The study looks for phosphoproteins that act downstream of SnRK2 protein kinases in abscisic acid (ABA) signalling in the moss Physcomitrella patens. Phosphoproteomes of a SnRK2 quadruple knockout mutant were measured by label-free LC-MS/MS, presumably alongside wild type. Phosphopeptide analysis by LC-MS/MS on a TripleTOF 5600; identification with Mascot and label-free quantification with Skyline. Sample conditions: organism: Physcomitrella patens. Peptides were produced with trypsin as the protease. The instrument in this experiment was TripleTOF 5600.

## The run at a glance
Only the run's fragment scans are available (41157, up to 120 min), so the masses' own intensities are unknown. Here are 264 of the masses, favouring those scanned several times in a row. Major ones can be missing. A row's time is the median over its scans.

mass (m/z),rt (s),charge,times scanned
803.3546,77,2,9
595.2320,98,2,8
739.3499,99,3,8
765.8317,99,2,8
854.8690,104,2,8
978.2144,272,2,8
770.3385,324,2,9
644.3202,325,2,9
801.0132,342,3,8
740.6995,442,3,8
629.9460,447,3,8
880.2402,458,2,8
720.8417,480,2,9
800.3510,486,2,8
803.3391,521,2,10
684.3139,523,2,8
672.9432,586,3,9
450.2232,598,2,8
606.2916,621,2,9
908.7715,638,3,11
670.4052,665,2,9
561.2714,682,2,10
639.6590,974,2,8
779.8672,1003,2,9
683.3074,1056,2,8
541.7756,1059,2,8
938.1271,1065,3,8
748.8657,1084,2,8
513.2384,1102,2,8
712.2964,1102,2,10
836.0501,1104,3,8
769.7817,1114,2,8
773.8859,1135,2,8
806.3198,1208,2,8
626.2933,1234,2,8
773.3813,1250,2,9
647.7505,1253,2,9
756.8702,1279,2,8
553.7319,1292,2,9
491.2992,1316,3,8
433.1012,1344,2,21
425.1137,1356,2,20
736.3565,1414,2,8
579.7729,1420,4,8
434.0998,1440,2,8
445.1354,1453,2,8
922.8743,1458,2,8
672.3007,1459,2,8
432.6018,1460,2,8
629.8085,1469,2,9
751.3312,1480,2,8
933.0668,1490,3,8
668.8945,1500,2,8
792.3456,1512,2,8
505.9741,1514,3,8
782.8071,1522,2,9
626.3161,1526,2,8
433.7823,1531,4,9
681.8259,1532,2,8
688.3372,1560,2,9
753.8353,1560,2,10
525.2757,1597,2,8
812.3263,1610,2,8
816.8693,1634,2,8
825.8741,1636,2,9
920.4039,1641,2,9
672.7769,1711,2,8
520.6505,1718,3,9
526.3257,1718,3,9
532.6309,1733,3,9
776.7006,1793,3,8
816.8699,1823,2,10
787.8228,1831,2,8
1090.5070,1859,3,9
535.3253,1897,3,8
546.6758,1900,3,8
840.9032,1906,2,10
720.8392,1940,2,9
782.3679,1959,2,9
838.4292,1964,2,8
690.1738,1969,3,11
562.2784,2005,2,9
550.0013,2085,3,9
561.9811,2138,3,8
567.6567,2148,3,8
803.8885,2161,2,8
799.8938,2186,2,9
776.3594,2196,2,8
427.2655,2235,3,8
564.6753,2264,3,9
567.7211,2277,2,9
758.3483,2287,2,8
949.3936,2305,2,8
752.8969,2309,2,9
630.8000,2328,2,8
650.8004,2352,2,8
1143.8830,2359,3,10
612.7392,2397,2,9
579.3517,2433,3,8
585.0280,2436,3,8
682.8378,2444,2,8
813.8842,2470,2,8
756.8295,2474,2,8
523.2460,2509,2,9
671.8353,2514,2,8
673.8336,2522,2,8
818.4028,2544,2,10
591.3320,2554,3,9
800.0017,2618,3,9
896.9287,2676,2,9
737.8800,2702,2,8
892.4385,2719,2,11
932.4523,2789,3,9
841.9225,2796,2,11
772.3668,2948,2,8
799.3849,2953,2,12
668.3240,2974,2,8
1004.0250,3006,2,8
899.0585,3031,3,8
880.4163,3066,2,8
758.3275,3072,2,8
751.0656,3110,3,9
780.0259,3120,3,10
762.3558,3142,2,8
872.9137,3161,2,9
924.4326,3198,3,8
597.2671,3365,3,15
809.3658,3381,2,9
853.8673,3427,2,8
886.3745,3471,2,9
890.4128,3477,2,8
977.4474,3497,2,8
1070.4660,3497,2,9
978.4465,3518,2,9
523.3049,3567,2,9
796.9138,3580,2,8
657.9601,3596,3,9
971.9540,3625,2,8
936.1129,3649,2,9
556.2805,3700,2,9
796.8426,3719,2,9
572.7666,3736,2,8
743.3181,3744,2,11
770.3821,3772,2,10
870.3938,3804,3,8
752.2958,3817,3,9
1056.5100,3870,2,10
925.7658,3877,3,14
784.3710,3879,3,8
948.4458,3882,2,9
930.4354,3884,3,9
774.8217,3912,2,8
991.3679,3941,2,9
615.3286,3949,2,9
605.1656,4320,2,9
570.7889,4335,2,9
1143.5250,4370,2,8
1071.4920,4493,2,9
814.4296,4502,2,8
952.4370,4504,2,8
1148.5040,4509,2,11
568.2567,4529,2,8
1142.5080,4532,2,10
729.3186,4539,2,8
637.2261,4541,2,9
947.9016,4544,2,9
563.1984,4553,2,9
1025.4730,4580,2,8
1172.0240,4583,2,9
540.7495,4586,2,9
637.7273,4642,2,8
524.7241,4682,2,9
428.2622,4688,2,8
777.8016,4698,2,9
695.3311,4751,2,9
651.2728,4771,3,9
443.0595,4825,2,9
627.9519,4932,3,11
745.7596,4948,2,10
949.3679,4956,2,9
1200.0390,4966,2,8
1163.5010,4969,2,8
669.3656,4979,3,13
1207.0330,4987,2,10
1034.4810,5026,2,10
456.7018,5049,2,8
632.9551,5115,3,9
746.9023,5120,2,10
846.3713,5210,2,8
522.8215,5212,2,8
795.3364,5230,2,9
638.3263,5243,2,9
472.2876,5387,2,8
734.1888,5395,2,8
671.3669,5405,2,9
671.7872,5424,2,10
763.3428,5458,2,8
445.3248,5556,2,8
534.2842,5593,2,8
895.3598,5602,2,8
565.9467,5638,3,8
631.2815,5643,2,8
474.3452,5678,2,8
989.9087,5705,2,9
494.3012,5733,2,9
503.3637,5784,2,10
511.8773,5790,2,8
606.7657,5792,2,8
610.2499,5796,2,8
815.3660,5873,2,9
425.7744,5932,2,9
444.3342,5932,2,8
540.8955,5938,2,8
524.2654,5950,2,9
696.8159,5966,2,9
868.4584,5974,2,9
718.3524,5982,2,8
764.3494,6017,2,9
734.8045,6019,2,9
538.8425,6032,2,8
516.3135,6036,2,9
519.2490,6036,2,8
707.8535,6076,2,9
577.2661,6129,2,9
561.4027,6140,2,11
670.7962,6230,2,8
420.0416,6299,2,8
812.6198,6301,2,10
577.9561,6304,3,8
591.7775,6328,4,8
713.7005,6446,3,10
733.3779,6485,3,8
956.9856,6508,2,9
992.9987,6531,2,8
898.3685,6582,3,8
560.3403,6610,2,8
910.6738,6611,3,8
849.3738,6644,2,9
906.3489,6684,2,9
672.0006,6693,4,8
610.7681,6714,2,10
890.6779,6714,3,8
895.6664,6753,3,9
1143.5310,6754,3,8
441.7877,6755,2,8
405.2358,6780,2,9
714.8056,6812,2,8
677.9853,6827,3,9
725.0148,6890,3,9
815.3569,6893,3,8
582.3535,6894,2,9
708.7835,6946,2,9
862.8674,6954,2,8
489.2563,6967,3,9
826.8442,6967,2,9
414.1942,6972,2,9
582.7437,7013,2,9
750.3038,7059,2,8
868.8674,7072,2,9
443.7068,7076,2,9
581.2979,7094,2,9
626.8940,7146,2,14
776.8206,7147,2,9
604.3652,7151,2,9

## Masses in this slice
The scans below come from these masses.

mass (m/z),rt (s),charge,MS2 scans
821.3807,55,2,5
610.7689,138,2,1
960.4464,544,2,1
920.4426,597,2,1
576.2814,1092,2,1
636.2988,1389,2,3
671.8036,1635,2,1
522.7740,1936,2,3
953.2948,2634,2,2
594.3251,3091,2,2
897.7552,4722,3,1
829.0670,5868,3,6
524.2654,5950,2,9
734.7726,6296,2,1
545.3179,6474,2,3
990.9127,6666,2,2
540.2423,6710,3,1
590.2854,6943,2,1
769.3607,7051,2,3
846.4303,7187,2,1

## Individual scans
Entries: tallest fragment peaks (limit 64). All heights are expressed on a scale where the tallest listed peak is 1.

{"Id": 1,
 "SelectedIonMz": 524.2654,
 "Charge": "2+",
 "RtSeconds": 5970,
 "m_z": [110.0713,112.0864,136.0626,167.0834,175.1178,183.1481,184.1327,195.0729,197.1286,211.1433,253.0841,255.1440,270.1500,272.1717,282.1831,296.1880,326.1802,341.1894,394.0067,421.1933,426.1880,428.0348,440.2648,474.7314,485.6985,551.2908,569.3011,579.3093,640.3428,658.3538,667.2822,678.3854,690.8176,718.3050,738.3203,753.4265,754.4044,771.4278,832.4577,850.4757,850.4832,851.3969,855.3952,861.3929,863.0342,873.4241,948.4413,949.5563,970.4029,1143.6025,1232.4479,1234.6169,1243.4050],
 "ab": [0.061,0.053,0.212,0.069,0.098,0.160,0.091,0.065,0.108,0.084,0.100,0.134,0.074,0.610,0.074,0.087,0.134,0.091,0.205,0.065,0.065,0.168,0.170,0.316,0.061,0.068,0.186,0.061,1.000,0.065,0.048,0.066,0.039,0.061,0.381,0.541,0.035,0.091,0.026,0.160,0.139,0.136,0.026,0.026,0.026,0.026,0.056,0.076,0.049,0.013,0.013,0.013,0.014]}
Sequence: VPIAEVS(ph)PR, probability 99%
Ion assignments: 175.1178 y1 | 272.1717 y2 | 667.2822 y5 | 738.3203 y6 | 851.3969 y7 | 948.4413 y8 | 474.7314 y8 2+ | 197.1286 b2 | 873.4241 b8 | 255.1440 y2-NH3 | 341.1894 y3-H3PO4 | 440.2648 y4-H3PO4 | 569.3011 y5-H3PO4 | 640.3428 y6-H3PO4 | 753.4265 y7-H3PO4 | 850.4757 y8-H3PO4 | 678.3854 b7-H3PO4 | 855.3952 b8-H2O | 183.1481 internal PI-CO | 211.1433 internal PI | 282.1831 internal PIA | 112.0864 immonium R-NH3

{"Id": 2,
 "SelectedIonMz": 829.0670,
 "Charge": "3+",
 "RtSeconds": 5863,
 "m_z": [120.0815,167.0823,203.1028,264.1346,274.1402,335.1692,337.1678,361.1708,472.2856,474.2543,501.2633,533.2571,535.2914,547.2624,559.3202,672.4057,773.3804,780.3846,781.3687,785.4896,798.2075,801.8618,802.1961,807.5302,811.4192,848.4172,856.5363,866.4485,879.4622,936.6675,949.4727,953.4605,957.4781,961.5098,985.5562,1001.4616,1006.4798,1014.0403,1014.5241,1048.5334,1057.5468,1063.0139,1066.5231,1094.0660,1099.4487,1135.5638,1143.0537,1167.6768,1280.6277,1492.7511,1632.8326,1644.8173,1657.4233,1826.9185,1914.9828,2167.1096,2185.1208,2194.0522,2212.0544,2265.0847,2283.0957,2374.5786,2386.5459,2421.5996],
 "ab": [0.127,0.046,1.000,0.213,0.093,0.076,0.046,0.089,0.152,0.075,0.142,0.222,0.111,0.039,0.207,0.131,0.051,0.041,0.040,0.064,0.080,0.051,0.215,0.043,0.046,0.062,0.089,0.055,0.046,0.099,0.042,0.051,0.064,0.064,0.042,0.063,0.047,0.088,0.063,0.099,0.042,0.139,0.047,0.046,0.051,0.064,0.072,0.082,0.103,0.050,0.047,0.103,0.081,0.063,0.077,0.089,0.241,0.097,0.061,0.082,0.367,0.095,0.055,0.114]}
Sequence: SLS(ph)PPAPDTLSSITEAHQVISAPS, probability 40%; S(ph)LSPPAPDTLSSITEAHQVISAPS, probability 25%; SLSPPAPDTLSSIT(ph)EAHQVISAPS, probability 10%; SLSPPAPDT(ph)LSSITEAHQVISAPS, probability 5%
Ion assignments (first sequence): 203.1028 y2 | 274.1402 y3 | 361.1708 y4 | 474.2543 y5 | 1006.4798 b19 2+ | 1063.0139 b20 2+ | 2212.0544 b21 | 2283.0957 b22 | 535.2914 b6-H3PO4 | 848.4172 b9-H3PO4 | 961.5098 b10-H3PO4 | 1048.5334 b11-H3PO4 | 1135.5638 b12-H3PO4 | 957.4781 b19-H3PO4 2+ | 2194.0522 b21-H2O | 1057.5468 b21-H3PO4 2+ | 2185.1208 b22-H3PO4 | 2265.0847 b22-H2O

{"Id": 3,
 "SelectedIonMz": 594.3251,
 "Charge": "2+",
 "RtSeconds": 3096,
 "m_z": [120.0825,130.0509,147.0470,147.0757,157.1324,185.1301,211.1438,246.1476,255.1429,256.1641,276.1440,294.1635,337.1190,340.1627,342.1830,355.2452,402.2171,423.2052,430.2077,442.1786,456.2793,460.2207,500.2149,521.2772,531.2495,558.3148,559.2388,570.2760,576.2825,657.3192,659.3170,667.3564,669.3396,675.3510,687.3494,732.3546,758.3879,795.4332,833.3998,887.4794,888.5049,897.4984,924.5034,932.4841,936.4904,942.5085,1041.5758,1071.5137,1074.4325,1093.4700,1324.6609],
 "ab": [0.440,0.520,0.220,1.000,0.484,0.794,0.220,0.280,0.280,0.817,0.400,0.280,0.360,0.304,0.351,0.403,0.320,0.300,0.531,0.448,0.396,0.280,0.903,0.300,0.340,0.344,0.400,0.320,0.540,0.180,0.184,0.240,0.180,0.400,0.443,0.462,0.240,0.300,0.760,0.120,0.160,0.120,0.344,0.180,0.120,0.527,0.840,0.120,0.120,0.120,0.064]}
Sequence: ALAVTGPGGAFVQ, probability 99%
Ion assignments: 147.0757 y1 | 246.1476 y2 | 521.2772 y5 | 675.3510 y7 | 732.3546 y8 | 833.3998 y9 | 932.4841 y10 | 185.1301 b2 | 256.1641 b3 | 456.2793 b5 | 795.4332 b10 | 942.5085 b11 | 1041.5758 b12 | 130.0509 y1-NH3 | 924.5034 b11-H2O | 157.1324 a2 | 430.2077 internal PGGAF | 120.0825 immonium F

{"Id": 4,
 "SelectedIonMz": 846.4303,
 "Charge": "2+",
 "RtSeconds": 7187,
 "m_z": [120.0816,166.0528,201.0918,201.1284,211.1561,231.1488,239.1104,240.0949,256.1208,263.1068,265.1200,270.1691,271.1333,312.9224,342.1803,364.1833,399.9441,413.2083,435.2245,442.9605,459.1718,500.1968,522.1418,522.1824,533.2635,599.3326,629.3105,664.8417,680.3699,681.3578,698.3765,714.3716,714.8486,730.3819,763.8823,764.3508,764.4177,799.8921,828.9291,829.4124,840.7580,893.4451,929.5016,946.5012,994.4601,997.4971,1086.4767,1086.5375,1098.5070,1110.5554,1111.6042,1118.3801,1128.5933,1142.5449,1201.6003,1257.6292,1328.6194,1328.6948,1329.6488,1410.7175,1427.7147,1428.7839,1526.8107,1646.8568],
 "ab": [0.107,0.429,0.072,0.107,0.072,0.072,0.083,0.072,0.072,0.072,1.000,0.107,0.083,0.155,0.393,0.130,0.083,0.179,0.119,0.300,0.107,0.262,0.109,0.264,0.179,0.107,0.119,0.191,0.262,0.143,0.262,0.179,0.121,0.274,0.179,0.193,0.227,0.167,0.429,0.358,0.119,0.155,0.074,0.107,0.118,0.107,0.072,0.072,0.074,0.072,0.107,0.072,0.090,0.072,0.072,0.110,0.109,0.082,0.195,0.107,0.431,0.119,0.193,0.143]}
Sequence: VNQIGSVTESIEAVVM(ox), probability 99%
Ion assignments: 166.0528 y1 | 265.1200 y2 | 364.1833 y3 | 435.2245 y4 | 893.4451 y8 | 994.4601 y9 | 342.1803 b3 | 698.3765 b7 | 1128.5933 b11 | 1257.6292 b12 | 1328.6948 b13 | 1427.7147 b14 | 1526.8107 b15 | 680.3699 b7-H2O | 681.3578 b7-NH3 | 997.4971 b10-H2O | 1410.7175 b14-NH3

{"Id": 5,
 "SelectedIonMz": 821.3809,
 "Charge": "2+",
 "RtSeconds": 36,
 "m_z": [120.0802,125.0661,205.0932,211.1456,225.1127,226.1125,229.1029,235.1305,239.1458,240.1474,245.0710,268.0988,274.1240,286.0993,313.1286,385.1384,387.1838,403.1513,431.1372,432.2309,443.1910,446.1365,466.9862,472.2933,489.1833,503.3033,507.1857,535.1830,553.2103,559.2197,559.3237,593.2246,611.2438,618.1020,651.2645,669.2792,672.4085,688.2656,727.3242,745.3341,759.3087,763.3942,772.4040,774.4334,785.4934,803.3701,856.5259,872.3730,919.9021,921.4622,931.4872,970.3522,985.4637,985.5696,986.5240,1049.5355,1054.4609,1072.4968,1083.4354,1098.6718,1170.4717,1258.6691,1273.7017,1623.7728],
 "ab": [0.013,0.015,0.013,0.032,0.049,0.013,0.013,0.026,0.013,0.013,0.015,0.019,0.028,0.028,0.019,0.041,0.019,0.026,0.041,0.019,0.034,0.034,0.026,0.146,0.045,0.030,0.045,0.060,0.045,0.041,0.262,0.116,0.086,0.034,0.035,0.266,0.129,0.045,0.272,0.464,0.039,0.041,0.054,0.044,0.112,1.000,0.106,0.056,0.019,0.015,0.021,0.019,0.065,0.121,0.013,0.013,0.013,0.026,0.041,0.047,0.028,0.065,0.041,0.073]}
Sequence: S(ph)SEC(cam)LEALLSPSIR, probability 85%; SS(ph)EC(cam)LEALLSPSIR, probability 15%
Ion assignments (first sequence): 472.2933 y4 | 559.3237 y5 | 672.4085 y6 | 785.4934 y7 | 856.5259 y8 | 985.5696 y9 | 1098.6718 y10 | 1258.6691 y11 | 970.3522 b8 | 1083.4354 b9 | 1170.4717 b10 | 286.0993 b3-H3PO4 | 446.1365 b4-H3PO4 | 559.2197 b5-H3PO4 | 688.2656 b6-H3PO4 | 759.3087 b7-H3PO4 | 872.3730 b8-H3PO4 | 985.4637 b9-H3PO4 | 1072.4968 b10-H3PO4 | 772.4040 p-H3PO4 2+

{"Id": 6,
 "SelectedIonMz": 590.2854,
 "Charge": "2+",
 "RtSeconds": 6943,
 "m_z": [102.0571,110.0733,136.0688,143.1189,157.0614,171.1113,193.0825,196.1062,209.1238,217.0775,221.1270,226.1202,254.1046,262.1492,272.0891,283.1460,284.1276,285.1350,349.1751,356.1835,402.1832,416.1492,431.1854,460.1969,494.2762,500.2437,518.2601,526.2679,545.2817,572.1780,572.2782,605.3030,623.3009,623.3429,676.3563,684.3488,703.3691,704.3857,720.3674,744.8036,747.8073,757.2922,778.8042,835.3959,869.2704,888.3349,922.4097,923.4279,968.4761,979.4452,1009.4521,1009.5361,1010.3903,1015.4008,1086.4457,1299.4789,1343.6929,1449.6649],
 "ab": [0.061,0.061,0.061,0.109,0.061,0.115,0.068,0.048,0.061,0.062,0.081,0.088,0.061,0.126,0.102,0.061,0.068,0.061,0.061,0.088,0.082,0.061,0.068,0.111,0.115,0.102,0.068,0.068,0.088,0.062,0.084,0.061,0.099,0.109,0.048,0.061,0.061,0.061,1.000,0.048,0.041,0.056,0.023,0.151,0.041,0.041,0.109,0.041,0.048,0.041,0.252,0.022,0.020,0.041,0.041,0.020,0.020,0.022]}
Sequence: GLSSDPETFAR, probability 99%
Ion assignments: 494.2762 y4 | 623.3009 y5 | 720.3674 y6 | 835.3959 y7 | 922.4097 y8 | 1009.4521 y9 | 171.1113 b2 | 460.1969 b5 | 605.3030 y5-H2O | 143.1189 a2

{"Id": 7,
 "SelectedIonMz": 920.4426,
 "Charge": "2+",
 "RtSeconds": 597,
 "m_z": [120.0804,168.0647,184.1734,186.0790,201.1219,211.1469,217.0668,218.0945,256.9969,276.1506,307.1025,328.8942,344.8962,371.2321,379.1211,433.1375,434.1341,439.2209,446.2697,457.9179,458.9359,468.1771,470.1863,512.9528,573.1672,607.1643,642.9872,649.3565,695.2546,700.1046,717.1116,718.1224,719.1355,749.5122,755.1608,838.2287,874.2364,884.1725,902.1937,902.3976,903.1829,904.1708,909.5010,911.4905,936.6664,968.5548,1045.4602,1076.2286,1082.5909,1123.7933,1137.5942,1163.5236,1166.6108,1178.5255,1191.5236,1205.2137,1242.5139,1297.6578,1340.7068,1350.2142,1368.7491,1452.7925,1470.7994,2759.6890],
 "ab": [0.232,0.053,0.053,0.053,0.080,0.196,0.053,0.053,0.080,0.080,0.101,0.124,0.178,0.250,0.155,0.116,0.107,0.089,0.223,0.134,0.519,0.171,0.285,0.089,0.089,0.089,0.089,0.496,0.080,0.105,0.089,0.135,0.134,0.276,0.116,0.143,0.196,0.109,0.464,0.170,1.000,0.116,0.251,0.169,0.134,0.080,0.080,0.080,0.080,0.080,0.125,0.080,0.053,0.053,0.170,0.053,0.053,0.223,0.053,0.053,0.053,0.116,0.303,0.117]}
Sequence: DIQDAC(cam)DLFLPLYEK, probability 90%
Ion assignments: 276.1506 y2 | 439.2209 y3 | 649.3565 y5 | 909.5010 y7 | 1297.6578 y10 | 1191.5236 b10 | 201.1219 a2 | 120.0804 immonium F

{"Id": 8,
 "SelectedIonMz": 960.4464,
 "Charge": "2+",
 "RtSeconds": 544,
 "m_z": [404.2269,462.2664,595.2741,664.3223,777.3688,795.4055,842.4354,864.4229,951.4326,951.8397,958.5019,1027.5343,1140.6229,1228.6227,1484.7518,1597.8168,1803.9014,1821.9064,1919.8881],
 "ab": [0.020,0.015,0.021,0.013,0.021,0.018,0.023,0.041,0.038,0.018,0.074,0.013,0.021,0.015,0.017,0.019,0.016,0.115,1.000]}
Sequence: HSLQESLS(ph)PTQEVSAAR, probability 90%
Ion assignments: 404.2269 y4 | 958.5019 y9 | 595.2741 b5 | 795.4055 b7 | 1027.5343 y10-H3PO4 | 1140.6229 y11-H3PO4 | 1484.7518 y14-H3PO4 | 1597.8168 y15-H3PO4 | 864.4229 b8-H3PO4 | 951.4326 p-H2O 2+ | 1919.8881 p

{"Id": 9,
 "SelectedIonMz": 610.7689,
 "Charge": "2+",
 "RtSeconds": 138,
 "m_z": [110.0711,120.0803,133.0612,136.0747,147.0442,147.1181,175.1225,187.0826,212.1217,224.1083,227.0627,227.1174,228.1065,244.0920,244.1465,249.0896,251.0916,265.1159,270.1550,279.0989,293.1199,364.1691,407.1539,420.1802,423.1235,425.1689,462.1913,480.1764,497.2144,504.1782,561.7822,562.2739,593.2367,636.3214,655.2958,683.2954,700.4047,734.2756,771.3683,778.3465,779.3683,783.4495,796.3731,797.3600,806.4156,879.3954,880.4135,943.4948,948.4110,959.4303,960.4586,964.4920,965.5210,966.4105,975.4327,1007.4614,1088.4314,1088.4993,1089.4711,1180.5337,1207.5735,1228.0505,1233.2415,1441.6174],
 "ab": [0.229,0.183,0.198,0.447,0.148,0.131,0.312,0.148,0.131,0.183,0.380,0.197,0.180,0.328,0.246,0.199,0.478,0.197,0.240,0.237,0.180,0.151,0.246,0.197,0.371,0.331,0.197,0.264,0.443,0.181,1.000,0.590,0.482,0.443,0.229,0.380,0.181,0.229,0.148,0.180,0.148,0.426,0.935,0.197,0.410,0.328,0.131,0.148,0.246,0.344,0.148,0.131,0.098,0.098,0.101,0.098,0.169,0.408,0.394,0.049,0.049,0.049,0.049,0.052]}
Sequence: SANHSWIYEN, probability 99%
Ion assignments: 133.0612 y1 | 425.1689 y3 | 948.4110 y7 | 497.2144 b5 | 683.2954 b6 | 796.3731 b7 | 959.4303 b8 | 1088.4993 b9 | 244.0920 y2-H2O | 407.1539 y3-H2O | 480.1764 b5-NH3 | 655.2958 a6 | 110.0711 immonium H | 136.0747 immonium Y

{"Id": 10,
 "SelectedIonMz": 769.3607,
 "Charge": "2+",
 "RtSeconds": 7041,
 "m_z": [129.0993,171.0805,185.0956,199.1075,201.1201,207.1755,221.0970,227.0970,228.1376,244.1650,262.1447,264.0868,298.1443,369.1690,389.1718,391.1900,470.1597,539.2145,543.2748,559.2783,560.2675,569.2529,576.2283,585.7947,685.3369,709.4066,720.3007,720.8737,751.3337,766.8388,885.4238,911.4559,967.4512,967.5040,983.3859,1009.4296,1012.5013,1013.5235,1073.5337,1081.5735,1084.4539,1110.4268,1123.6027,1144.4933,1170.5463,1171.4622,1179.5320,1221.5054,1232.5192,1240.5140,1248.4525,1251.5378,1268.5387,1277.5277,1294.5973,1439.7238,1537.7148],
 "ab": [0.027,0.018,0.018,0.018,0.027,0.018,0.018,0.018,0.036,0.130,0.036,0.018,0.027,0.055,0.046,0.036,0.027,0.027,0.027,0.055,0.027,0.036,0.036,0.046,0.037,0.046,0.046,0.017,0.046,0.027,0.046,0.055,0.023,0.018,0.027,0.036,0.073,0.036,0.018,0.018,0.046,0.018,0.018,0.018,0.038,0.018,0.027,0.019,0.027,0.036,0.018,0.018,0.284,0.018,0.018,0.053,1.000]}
Sequence: LGVPSTTVGS(ph)PAEDK, probability 65%; LGVPSTT(ph)VGSPAEDK, probability 10%; LGVPST(ph)TVGSPAEDK, probability 10%
Ion assignments (first sequence): 262.1447 y2 | 391.1900 y3 | 559.2783 y5 | 1084.4539 y10 | 1268.5387 y12 | 885.4238 y9-H3PO4 | 1073.5337 y11-H3PO4 | 1170.5463 y12-H3PO4 | 1251.5378 y12-NH3 | 585.7947 y12-H3PO4 2+

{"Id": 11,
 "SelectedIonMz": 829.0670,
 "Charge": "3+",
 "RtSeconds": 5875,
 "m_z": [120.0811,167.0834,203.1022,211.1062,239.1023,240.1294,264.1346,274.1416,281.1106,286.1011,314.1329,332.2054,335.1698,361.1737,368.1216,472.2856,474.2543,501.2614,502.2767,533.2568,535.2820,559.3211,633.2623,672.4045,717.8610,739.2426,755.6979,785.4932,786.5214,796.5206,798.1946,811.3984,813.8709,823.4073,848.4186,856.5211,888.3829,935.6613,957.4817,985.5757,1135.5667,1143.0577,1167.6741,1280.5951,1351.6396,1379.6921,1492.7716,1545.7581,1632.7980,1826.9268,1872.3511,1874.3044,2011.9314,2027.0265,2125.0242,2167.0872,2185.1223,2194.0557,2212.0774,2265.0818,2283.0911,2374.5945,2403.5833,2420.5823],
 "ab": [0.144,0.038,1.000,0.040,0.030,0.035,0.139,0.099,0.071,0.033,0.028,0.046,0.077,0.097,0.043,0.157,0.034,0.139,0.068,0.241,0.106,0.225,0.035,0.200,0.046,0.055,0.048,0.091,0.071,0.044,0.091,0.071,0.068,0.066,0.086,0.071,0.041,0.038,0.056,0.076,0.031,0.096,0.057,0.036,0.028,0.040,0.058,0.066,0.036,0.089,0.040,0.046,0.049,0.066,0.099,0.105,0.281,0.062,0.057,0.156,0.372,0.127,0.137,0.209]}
Sequence: SLS(ph)PPAPDTLSSITEAHQVISAPS, probability 55%; S(ph)LSPPAPDTLSSITEAHQVISAPS, probability 35%
Ion assignments (first sequence): 203.1022 y2 | 274.1416 y3 | 361.1737 y4 | 474.2543 y5 | 1143.0577 y22 2+ | 368.1216 b3 | 633.2623 b6 | 2011.9314 b19 | 2125.0242 b20 | 2212.0774 b21 | 2283.0911 b22 | 535.2820 b6-H3PO4 | 848.4186 b9-H3PO4 | 1135.5667 b12-H3PO4 | 957.4817 b19-H3PO4 2+ | 2027.0265 b20-H3PO4 | 2194.0557 b21-H2O | 2185.1223 b22-H3PO4 | 2265.0818 b22-H2O | 823.4073 p-NH3 3+ | 314.1329 internal PDT

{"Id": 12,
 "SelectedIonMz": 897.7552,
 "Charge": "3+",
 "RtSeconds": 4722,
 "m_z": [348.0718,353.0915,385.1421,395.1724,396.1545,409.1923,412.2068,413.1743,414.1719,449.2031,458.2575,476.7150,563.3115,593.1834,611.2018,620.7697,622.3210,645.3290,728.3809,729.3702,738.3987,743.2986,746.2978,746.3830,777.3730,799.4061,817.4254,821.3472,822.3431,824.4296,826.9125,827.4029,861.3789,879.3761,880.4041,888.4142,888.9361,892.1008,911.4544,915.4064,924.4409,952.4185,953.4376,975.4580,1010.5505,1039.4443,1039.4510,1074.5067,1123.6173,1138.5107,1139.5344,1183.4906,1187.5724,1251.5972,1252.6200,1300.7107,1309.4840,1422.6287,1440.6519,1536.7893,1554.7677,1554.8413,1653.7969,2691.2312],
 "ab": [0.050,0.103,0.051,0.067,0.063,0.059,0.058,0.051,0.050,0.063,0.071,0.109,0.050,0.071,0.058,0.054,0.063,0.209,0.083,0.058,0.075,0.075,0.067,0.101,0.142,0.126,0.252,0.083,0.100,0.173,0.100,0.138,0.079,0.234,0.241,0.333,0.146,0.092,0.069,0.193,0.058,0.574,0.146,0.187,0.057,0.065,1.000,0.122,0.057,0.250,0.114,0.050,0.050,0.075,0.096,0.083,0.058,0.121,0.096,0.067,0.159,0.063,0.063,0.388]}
Sequence: GQS(ph)PPPVTAPGNGSLLVSPAM(ox)DLSM(ox)R, probability 90%
Ion assignments: 409.1923 y3 | 952.4185 y8 | 476.7150 y8 2+ | 1039.4510 y9 | 1138.5107 y10 | 1251.5972 y11 | 888.9361 y17 2+ | 924.4409 y18 2+ | 353.0915 b3 | 743.2986 b7 | 915.4064 b9 | 1440.6519 b15 | 975.4580 y9-CH4SO | 880.4041 y17-NH3 2+ | 645.3290 b7-H3PO4 | 746.3830 b8-H3PO4 | 817.4254 b9-H3PO4 | 1422.6287 b15-H2O | 1554.8413 b17-H3PO4 | 2691.2312 p | 413.1743 internal PGNGS

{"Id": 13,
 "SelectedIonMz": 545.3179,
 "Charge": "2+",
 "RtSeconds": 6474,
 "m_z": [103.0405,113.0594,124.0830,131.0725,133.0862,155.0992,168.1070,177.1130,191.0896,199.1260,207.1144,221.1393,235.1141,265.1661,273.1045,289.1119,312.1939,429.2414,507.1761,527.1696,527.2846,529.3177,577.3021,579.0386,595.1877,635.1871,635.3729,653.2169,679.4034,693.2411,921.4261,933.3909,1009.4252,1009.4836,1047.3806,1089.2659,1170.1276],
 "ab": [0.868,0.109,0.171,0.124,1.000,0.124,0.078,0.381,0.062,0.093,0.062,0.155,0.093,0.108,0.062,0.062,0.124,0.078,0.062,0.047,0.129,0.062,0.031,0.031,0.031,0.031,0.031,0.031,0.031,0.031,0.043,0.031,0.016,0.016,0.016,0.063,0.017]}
Sequence: unidentified

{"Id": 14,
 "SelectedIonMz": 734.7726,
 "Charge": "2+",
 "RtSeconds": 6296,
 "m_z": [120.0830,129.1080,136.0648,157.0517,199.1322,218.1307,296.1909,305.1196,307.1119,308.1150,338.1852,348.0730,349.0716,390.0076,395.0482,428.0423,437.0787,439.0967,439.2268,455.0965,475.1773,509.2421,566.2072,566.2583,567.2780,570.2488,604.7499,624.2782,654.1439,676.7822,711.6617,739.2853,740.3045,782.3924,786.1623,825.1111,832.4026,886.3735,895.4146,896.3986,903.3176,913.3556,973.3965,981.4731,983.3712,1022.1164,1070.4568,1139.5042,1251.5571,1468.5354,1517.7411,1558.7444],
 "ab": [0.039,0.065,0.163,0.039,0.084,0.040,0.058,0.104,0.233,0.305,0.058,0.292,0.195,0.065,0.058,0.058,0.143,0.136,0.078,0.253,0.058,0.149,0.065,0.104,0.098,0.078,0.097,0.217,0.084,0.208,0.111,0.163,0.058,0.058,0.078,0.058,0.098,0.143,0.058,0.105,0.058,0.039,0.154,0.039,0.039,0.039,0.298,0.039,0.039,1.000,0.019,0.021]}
Sequence: GSSS(ph)PSFDDGNYR, probability 95%
Ion assignments: 338.1852 y2 | 509.2421 y4 | 624.2782 y5 | 886.3735 y7 | 973.3965 y8 | 1070.4568 y9 | 570.2488 y10-H3PO4 2+ | 1468.5354 p | 120.0830 immonium F

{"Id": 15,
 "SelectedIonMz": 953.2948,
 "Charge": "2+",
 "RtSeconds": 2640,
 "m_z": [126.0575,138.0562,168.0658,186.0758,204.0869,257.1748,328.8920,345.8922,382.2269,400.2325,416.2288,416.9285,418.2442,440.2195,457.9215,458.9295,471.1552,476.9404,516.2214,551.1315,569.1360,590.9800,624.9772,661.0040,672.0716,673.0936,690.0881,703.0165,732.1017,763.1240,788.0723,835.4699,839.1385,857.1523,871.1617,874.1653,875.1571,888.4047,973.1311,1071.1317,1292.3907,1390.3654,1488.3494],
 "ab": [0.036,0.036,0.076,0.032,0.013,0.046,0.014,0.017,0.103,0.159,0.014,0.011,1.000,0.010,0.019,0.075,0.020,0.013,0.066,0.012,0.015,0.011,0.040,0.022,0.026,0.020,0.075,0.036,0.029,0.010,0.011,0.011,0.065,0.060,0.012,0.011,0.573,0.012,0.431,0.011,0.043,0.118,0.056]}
Sequence: unknown

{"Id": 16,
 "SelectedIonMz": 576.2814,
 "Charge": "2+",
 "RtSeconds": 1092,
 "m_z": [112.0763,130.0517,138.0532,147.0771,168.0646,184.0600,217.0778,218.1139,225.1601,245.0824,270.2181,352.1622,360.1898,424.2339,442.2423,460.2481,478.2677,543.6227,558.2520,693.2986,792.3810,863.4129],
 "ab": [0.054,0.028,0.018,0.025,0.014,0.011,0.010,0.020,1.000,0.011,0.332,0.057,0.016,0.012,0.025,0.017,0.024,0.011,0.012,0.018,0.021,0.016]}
Sequence: YTDEALVAAAQ, probability 90%
Ion assignments: 147.0771 y1 | 218.1139 y2 | 360.1898 y4 | 792.3810 b7 | 863.4129 b8 | 130.0517 y1-NH3

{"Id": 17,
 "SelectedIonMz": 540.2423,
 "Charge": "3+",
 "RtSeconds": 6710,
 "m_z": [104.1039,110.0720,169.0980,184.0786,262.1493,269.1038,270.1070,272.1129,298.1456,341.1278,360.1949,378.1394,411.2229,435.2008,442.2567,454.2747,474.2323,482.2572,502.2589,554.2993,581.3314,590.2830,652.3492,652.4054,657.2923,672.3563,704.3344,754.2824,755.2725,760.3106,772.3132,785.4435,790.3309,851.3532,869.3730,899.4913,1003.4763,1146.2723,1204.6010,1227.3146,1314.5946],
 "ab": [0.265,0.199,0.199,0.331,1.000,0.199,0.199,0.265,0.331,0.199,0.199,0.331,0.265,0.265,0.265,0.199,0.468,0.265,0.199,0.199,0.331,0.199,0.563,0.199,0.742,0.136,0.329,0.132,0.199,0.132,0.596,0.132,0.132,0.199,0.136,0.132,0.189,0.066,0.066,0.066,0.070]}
Sequence: APAELVAPDGGS(ph)PDSR, probability 99%
Ion assignments: 262.1493 y2 | 474.2323 y4 | 755.2725 y7 | 378.1394 y7 2+ | 169.0980 b2 | 482.2572 b5 | 581.3314 b6 | 657.2923 y7-H3PO4 | 772.3132 y8-H3PO4 | 869.3730 y9-H3PO4 | 270.1070 internal PDG | 411.2229 internal PAEL

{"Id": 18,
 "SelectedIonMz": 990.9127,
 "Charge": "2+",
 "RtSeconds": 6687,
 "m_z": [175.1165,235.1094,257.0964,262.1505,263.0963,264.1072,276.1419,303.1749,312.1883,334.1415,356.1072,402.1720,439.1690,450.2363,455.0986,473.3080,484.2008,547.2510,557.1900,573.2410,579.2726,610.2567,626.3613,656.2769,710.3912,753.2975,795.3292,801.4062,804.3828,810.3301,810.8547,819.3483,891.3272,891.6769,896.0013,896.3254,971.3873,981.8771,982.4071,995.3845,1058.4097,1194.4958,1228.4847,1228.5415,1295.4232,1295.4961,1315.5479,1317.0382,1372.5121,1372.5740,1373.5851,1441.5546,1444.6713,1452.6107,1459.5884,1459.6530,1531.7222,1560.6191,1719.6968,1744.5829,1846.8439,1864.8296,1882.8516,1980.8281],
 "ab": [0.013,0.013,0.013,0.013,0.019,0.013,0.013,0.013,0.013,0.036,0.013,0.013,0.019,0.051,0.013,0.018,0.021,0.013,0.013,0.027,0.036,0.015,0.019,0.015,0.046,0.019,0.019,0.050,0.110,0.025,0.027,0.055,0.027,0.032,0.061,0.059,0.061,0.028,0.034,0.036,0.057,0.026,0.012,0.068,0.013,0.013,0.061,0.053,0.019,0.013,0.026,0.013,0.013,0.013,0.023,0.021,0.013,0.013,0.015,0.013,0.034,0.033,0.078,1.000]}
Sequence: DFASTSGSGLSS(ph)PQESTSR, probability 95%
Ion assignments: 175.1165 y1 | 262.1505 y2 | 450.2363 y4 | 579.2726 y5 | 804.3828 y7 | 971.3873 y8 | 1058.4097 y9 | 1228.5415 y11 | 1315.5479 y12 | 1372.5740 y13 | 1459.5884 y14 | 334.1415 b3 | 753.2975 b8 | 810.3301 b9 | 1719.6968 b17 | 235.1094 a2 | 982.4071 p-NH3 2+ | 1980.8281 p

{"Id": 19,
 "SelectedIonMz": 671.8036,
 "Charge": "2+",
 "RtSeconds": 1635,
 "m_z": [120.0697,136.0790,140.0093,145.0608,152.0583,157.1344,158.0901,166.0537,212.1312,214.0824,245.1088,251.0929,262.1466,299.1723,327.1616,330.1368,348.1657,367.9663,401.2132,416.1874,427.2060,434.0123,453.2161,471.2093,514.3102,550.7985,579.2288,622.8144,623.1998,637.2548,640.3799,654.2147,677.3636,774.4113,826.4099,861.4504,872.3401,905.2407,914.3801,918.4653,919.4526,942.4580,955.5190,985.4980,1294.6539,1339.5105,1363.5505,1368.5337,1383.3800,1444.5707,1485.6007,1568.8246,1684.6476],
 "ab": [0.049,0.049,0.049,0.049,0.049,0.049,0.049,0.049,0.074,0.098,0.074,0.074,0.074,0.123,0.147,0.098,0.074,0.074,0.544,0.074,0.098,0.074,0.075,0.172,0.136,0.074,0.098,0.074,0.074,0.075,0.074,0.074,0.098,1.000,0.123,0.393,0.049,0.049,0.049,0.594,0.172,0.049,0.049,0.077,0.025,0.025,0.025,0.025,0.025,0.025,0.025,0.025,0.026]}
Sequence: SGS(ph)LGSPYLPER, probability 95%
Ion assignments: 401.2132 y3 | 677.3636 y5 | 774.4113 y6 | 861.4504 y7 | 918.4653 y8 | 145.0608 b2 | 158.0901 y1-NH3 | 550.7985 y10-H3PO4 2+ | 214.0824 b3-H3PO4 | 327.1616 b4-H3PO4 | 622.8144 p-H3PO4 2+

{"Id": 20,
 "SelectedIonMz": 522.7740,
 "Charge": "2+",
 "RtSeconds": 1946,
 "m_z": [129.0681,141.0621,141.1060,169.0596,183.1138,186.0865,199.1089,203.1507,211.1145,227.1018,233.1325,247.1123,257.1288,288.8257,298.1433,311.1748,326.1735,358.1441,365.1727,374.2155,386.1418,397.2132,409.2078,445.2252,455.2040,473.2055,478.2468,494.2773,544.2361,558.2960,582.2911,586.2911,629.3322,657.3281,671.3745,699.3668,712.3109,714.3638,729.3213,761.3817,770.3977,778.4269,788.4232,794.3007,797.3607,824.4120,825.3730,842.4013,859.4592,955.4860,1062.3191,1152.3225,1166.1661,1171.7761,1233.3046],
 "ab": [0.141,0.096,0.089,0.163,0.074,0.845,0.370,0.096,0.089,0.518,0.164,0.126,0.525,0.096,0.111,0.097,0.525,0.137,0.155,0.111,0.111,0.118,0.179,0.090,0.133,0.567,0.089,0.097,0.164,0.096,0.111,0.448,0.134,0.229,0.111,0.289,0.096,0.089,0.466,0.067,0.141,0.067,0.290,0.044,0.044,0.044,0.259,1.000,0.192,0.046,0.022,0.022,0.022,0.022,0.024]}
Sequence: GQAPEVM(ox)IIA, probability 99%
Ion assignments: 788.4232 y7 | 859.4592 y8 | 186.0865 b2 | 257.1288 b3 | 582.2911 b6 | 729.3213 b7 | 842.4013 b8 | 955.4860 b9 | 770.3977 y7-H2O | 169.0596 b2-NH3 | 712.3109 b7-NH3 | 824.4120 b8-H2O | 825.3730 b8-NH3 | 473.2055 internal PEVM(ox) | 586.2911 internal PEVM(ox)I

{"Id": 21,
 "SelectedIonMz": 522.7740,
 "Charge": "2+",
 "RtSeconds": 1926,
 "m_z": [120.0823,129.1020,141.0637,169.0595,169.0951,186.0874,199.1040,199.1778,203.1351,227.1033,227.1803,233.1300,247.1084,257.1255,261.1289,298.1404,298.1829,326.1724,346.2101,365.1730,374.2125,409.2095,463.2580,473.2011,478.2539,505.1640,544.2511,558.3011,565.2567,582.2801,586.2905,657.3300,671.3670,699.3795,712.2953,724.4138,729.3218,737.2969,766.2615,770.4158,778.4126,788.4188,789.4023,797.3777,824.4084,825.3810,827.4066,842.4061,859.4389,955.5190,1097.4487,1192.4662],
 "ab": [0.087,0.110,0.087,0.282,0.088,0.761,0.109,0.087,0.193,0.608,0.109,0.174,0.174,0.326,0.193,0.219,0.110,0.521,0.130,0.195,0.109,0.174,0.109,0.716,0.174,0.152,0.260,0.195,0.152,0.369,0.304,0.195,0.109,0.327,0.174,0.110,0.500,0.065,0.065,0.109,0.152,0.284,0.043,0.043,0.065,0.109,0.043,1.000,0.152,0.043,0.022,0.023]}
The same precursor as scan 20 and at about the same time. Recurring here: scan 20's b2, b3, b6, b7, b8 and y7.
Sequence: GQAPEVM(ox)IIA, probability 99%
Ion assignments: 203.1351 y2 | 463.2580 y4 | 788.4188 y7 | 186.0874 b2 | 257.1255 b3 | 582.2801 b6 | 729.3218 b7 | 842.4061 b8 | 770.4158 y7-H2O | 169.0595 b2-NH3 | 565.2567 b6-NH3 | 712.2953 b7-NH3 | 778.4126 b8-CH4SO | 824.4084 b8-H2O | 825.3810 b8-NH3 | 169.0951 internal AP | 227.1033 internal PE | 247.1084 internal VM(ox) | 298.1404 internal APE | 326.1724 internal PEV | 374.2125 internal M(ox)II | 586.2905 internal PEVM(ox)I

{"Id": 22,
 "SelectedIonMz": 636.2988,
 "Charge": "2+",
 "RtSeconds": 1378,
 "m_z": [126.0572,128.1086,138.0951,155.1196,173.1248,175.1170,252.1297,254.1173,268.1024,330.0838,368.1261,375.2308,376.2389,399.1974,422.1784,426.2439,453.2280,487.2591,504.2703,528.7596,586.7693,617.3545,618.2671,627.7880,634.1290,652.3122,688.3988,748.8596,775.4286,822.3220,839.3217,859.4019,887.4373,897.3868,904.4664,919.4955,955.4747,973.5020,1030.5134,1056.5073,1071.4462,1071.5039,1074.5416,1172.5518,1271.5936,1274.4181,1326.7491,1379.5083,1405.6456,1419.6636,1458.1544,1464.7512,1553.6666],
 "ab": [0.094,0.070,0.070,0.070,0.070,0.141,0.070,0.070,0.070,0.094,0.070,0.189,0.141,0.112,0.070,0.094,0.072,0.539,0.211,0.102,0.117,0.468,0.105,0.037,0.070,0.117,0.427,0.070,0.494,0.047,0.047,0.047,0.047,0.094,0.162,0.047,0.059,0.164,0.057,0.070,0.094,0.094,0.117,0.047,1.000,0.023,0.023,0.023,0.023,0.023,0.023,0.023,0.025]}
Sequence: VTS(ph)ESALESLR, probability 90%; VT(ph)SESALESLR, probability 5%
Ion assignments (first sequence): 175.1170 y1 | 375.2308 y3 | 504.2703 y4 | 617.3545 y5 | 688.3988 y6 | 775.4286 y7 | 904.4664 y8 | 1071.4462 y9 | 586.7693 y10 2+ | 368.1261 b3 | 487.2591 y4-NH3 | 887.4373 y8-NH3 | 973.5020 y9-H3PO4 | 1074.5416 y10-H3PO4 | 173.1248 a2 | 627.7880 p-NH3 2+

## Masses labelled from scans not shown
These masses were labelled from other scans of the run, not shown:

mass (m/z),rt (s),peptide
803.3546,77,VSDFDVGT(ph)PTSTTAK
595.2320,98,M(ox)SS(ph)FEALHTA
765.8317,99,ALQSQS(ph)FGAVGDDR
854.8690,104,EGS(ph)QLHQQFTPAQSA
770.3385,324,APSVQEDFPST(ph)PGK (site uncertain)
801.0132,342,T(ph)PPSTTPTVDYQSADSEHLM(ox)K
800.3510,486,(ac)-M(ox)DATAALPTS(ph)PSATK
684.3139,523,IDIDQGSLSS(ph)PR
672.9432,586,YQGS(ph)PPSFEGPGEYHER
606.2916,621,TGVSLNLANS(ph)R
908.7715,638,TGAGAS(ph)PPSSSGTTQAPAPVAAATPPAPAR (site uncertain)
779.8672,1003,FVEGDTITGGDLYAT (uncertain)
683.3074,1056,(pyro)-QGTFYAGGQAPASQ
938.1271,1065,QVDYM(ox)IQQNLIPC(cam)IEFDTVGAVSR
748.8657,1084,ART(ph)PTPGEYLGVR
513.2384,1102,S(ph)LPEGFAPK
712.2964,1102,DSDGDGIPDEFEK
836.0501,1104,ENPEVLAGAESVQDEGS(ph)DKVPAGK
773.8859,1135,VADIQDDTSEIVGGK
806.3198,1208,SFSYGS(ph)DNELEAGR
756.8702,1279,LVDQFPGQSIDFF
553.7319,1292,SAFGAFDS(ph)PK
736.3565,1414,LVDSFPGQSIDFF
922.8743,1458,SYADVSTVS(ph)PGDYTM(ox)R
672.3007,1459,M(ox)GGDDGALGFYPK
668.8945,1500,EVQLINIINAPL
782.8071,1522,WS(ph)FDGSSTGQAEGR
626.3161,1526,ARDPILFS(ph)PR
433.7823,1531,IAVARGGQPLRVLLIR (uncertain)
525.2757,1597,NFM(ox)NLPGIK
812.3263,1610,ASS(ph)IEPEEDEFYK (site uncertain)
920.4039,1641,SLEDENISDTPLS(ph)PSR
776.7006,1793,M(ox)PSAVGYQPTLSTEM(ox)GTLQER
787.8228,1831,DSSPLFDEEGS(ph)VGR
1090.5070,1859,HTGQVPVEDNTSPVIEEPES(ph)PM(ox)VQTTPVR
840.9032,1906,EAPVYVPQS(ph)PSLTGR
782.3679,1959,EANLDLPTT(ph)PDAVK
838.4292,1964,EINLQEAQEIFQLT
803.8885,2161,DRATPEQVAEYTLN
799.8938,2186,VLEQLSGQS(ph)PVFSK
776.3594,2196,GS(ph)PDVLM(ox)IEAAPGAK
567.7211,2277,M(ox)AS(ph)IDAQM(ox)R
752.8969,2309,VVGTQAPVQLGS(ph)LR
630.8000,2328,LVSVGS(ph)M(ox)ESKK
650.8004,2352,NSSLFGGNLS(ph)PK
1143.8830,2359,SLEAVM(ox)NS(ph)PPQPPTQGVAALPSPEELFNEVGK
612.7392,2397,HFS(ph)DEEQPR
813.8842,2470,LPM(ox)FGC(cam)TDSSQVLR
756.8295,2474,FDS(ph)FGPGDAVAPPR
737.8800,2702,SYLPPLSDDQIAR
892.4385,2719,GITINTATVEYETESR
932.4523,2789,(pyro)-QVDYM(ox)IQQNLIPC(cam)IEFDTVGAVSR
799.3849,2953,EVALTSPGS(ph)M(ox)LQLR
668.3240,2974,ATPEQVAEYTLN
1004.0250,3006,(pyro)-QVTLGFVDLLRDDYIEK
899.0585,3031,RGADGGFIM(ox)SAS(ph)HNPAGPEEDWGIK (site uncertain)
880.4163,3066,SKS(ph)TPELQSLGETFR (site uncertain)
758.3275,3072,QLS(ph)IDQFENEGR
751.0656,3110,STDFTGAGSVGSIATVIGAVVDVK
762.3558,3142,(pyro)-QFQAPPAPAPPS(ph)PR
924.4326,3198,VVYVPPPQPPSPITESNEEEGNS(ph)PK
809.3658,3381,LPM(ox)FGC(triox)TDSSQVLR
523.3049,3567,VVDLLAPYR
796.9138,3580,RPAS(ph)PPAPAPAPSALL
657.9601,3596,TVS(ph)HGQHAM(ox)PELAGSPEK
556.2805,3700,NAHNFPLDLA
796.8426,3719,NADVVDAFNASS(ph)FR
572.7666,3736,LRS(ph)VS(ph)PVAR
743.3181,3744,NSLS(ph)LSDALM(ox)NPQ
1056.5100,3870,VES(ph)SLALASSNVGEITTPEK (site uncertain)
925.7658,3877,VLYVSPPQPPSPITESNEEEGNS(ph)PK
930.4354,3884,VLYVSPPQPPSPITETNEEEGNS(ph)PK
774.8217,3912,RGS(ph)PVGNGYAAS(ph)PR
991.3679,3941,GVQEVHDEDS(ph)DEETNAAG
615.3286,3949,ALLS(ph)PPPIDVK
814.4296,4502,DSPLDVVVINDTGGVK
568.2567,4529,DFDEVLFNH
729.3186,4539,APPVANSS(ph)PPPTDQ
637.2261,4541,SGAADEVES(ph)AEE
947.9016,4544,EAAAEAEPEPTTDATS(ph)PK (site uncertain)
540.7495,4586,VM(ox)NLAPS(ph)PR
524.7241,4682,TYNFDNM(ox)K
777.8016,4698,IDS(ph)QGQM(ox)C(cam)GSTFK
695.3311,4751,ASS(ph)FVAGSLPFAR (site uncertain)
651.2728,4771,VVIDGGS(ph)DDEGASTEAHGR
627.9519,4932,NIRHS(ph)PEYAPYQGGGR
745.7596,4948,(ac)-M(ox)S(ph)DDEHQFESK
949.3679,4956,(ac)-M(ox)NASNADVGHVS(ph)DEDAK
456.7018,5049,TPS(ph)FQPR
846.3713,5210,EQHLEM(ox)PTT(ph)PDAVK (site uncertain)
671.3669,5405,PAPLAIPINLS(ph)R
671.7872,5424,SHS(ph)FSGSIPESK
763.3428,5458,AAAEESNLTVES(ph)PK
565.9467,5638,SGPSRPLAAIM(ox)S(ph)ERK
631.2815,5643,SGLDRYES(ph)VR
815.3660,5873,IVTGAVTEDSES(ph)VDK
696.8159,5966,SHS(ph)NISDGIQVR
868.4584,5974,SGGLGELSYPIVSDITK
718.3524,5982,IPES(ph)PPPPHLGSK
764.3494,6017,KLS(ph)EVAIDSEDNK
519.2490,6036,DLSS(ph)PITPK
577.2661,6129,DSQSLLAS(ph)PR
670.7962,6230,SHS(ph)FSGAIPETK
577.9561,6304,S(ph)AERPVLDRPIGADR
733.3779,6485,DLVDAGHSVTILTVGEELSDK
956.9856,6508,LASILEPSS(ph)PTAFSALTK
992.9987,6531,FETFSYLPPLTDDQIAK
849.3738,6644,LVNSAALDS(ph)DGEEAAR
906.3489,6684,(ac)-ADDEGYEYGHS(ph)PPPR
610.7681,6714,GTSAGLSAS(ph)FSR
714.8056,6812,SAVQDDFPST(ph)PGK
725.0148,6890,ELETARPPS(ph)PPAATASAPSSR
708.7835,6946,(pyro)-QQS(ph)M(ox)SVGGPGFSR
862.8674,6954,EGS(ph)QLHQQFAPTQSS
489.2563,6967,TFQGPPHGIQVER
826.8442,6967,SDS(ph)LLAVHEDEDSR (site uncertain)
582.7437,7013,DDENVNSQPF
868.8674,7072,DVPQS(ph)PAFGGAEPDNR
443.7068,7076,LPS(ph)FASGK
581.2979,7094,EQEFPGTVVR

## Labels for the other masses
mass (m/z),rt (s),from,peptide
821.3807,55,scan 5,S(ph)SEC(cam)LEALLSPSIR (site uncertain)
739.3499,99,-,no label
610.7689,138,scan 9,SANHSWIYEN
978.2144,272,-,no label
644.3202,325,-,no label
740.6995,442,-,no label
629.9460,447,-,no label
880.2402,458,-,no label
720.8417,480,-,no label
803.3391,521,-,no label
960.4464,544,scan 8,HSLQESLS(ph)PTQEVSAAR
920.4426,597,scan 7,DIQDAC(cam)DLFLPLYEK
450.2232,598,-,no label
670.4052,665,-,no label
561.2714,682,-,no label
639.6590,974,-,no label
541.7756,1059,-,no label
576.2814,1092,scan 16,YTDEALVAAAQ
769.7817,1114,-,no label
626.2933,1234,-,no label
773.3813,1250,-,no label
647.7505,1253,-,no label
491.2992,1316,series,"probably an ethoxylated polymer, one of a series with steps of C2H4O"
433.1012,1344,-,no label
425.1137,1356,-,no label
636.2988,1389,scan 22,VTS(ph)ESALESLR (site uncertain)
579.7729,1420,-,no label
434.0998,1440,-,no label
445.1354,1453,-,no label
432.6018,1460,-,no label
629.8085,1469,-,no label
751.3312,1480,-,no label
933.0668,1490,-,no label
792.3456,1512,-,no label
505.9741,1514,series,"probably an ethoxylated polymer, one of a series with steps of C2H4O"
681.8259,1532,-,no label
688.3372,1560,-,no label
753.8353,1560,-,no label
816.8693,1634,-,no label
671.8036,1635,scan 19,SGS(ph)LGSPYLPER
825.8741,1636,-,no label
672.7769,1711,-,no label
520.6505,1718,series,"probably an ethoxylated polymer, one of a series with steps of C2H4O"
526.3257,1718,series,"probably an ethoxylated polymer, one of a series with steps of C2H4O"
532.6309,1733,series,"probably an ethoxylated polymer, one of a series with steps of C2H4O"
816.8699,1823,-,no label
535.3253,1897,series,"probably an ethoxylated polymer, one of a series with steps of C2H4O"
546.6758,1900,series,"probably an ethoxylated polymer, one of a series with steps of C2H4O"
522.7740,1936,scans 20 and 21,GQAPEVM(ox)IIA
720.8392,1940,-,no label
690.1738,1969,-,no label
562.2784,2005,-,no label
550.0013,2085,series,"probably an ethoxylated polymer, one of a series with steps of C2H4O"
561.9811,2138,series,"probably an ethoxylated polymer, one of a series with steps of C2H4O"
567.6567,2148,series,"probably an ethoxylated polymer, one of a series with steps of C2H4O"
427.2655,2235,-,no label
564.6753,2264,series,"probably an ethoxylated polymer, one of a series with steps of C2H4O"
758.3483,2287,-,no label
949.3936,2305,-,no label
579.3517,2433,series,"probably an ethoxylated polymer, one of a series with steps of C2H4O"
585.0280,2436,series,"probably an ethoxylated polymer, one of a series with steps of C2H4O"
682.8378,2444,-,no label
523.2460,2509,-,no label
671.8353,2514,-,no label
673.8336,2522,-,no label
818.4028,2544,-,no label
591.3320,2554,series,"probably an ethoxylated polymer, one of a series with steps of C2H4O"
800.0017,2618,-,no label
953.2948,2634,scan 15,no label
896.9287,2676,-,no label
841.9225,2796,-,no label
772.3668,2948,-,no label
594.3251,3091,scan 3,ALAVTGPGGAFVQ
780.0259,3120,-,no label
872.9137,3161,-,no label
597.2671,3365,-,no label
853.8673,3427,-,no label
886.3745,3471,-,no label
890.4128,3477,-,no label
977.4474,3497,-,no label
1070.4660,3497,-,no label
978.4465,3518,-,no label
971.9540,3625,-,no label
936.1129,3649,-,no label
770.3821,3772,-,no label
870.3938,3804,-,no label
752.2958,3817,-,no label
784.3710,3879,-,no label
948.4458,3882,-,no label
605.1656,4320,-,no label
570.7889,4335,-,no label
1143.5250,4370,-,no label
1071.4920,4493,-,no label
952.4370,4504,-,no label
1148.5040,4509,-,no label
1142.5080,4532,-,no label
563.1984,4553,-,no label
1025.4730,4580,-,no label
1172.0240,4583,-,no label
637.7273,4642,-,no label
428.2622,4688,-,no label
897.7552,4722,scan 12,GQS(ph)PPPVTAPGNGSLLVSPAM(ox)DLSM(ox)R
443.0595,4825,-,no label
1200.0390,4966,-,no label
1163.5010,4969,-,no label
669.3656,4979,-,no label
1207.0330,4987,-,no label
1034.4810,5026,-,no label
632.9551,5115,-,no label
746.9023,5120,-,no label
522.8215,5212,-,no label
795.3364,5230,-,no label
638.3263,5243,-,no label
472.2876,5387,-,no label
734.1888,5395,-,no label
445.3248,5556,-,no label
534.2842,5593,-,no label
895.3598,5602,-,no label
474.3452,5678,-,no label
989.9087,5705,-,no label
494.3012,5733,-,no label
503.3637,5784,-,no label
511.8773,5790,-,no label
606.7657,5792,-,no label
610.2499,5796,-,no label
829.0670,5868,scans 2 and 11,SLS(ph)PPAPDTLSSITEAHQVISAPS (site uncertain)
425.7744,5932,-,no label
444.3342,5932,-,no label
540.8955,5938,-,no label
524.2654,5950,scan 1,VPIAEVS(ph)PR
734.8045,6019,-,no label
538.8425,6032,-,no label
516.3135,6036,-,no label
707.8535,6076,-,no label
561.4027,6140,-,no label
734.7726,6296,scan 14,GSSS(ph)PSFDDGNYR
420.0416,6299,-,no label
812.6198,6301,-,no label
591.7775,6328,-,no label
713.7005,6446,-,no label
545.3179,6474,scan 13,no label
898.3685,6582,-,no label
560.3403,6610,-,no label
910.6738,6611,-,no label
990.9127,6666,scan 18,DFASTSGSGLSS(ph)PQESTSR
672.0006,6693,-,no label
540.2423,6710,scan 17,APAELVAPDGGS(ph)PDSR
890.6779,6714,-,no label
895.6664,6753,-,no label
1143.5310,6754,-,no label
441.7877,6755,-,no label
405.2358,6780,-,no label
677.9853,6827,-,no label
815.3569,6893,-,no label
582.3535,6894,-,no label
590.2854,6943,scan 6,GLSSDPETFAR
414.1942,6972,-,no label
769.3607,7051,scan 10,LGVPSTTVGS(ph)PAEDK (site uncertain)
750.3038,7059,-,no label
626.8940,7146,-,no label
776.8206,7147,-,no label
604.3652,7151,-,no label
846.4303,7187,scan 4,VNQIGSVTESIEAVVM(ox)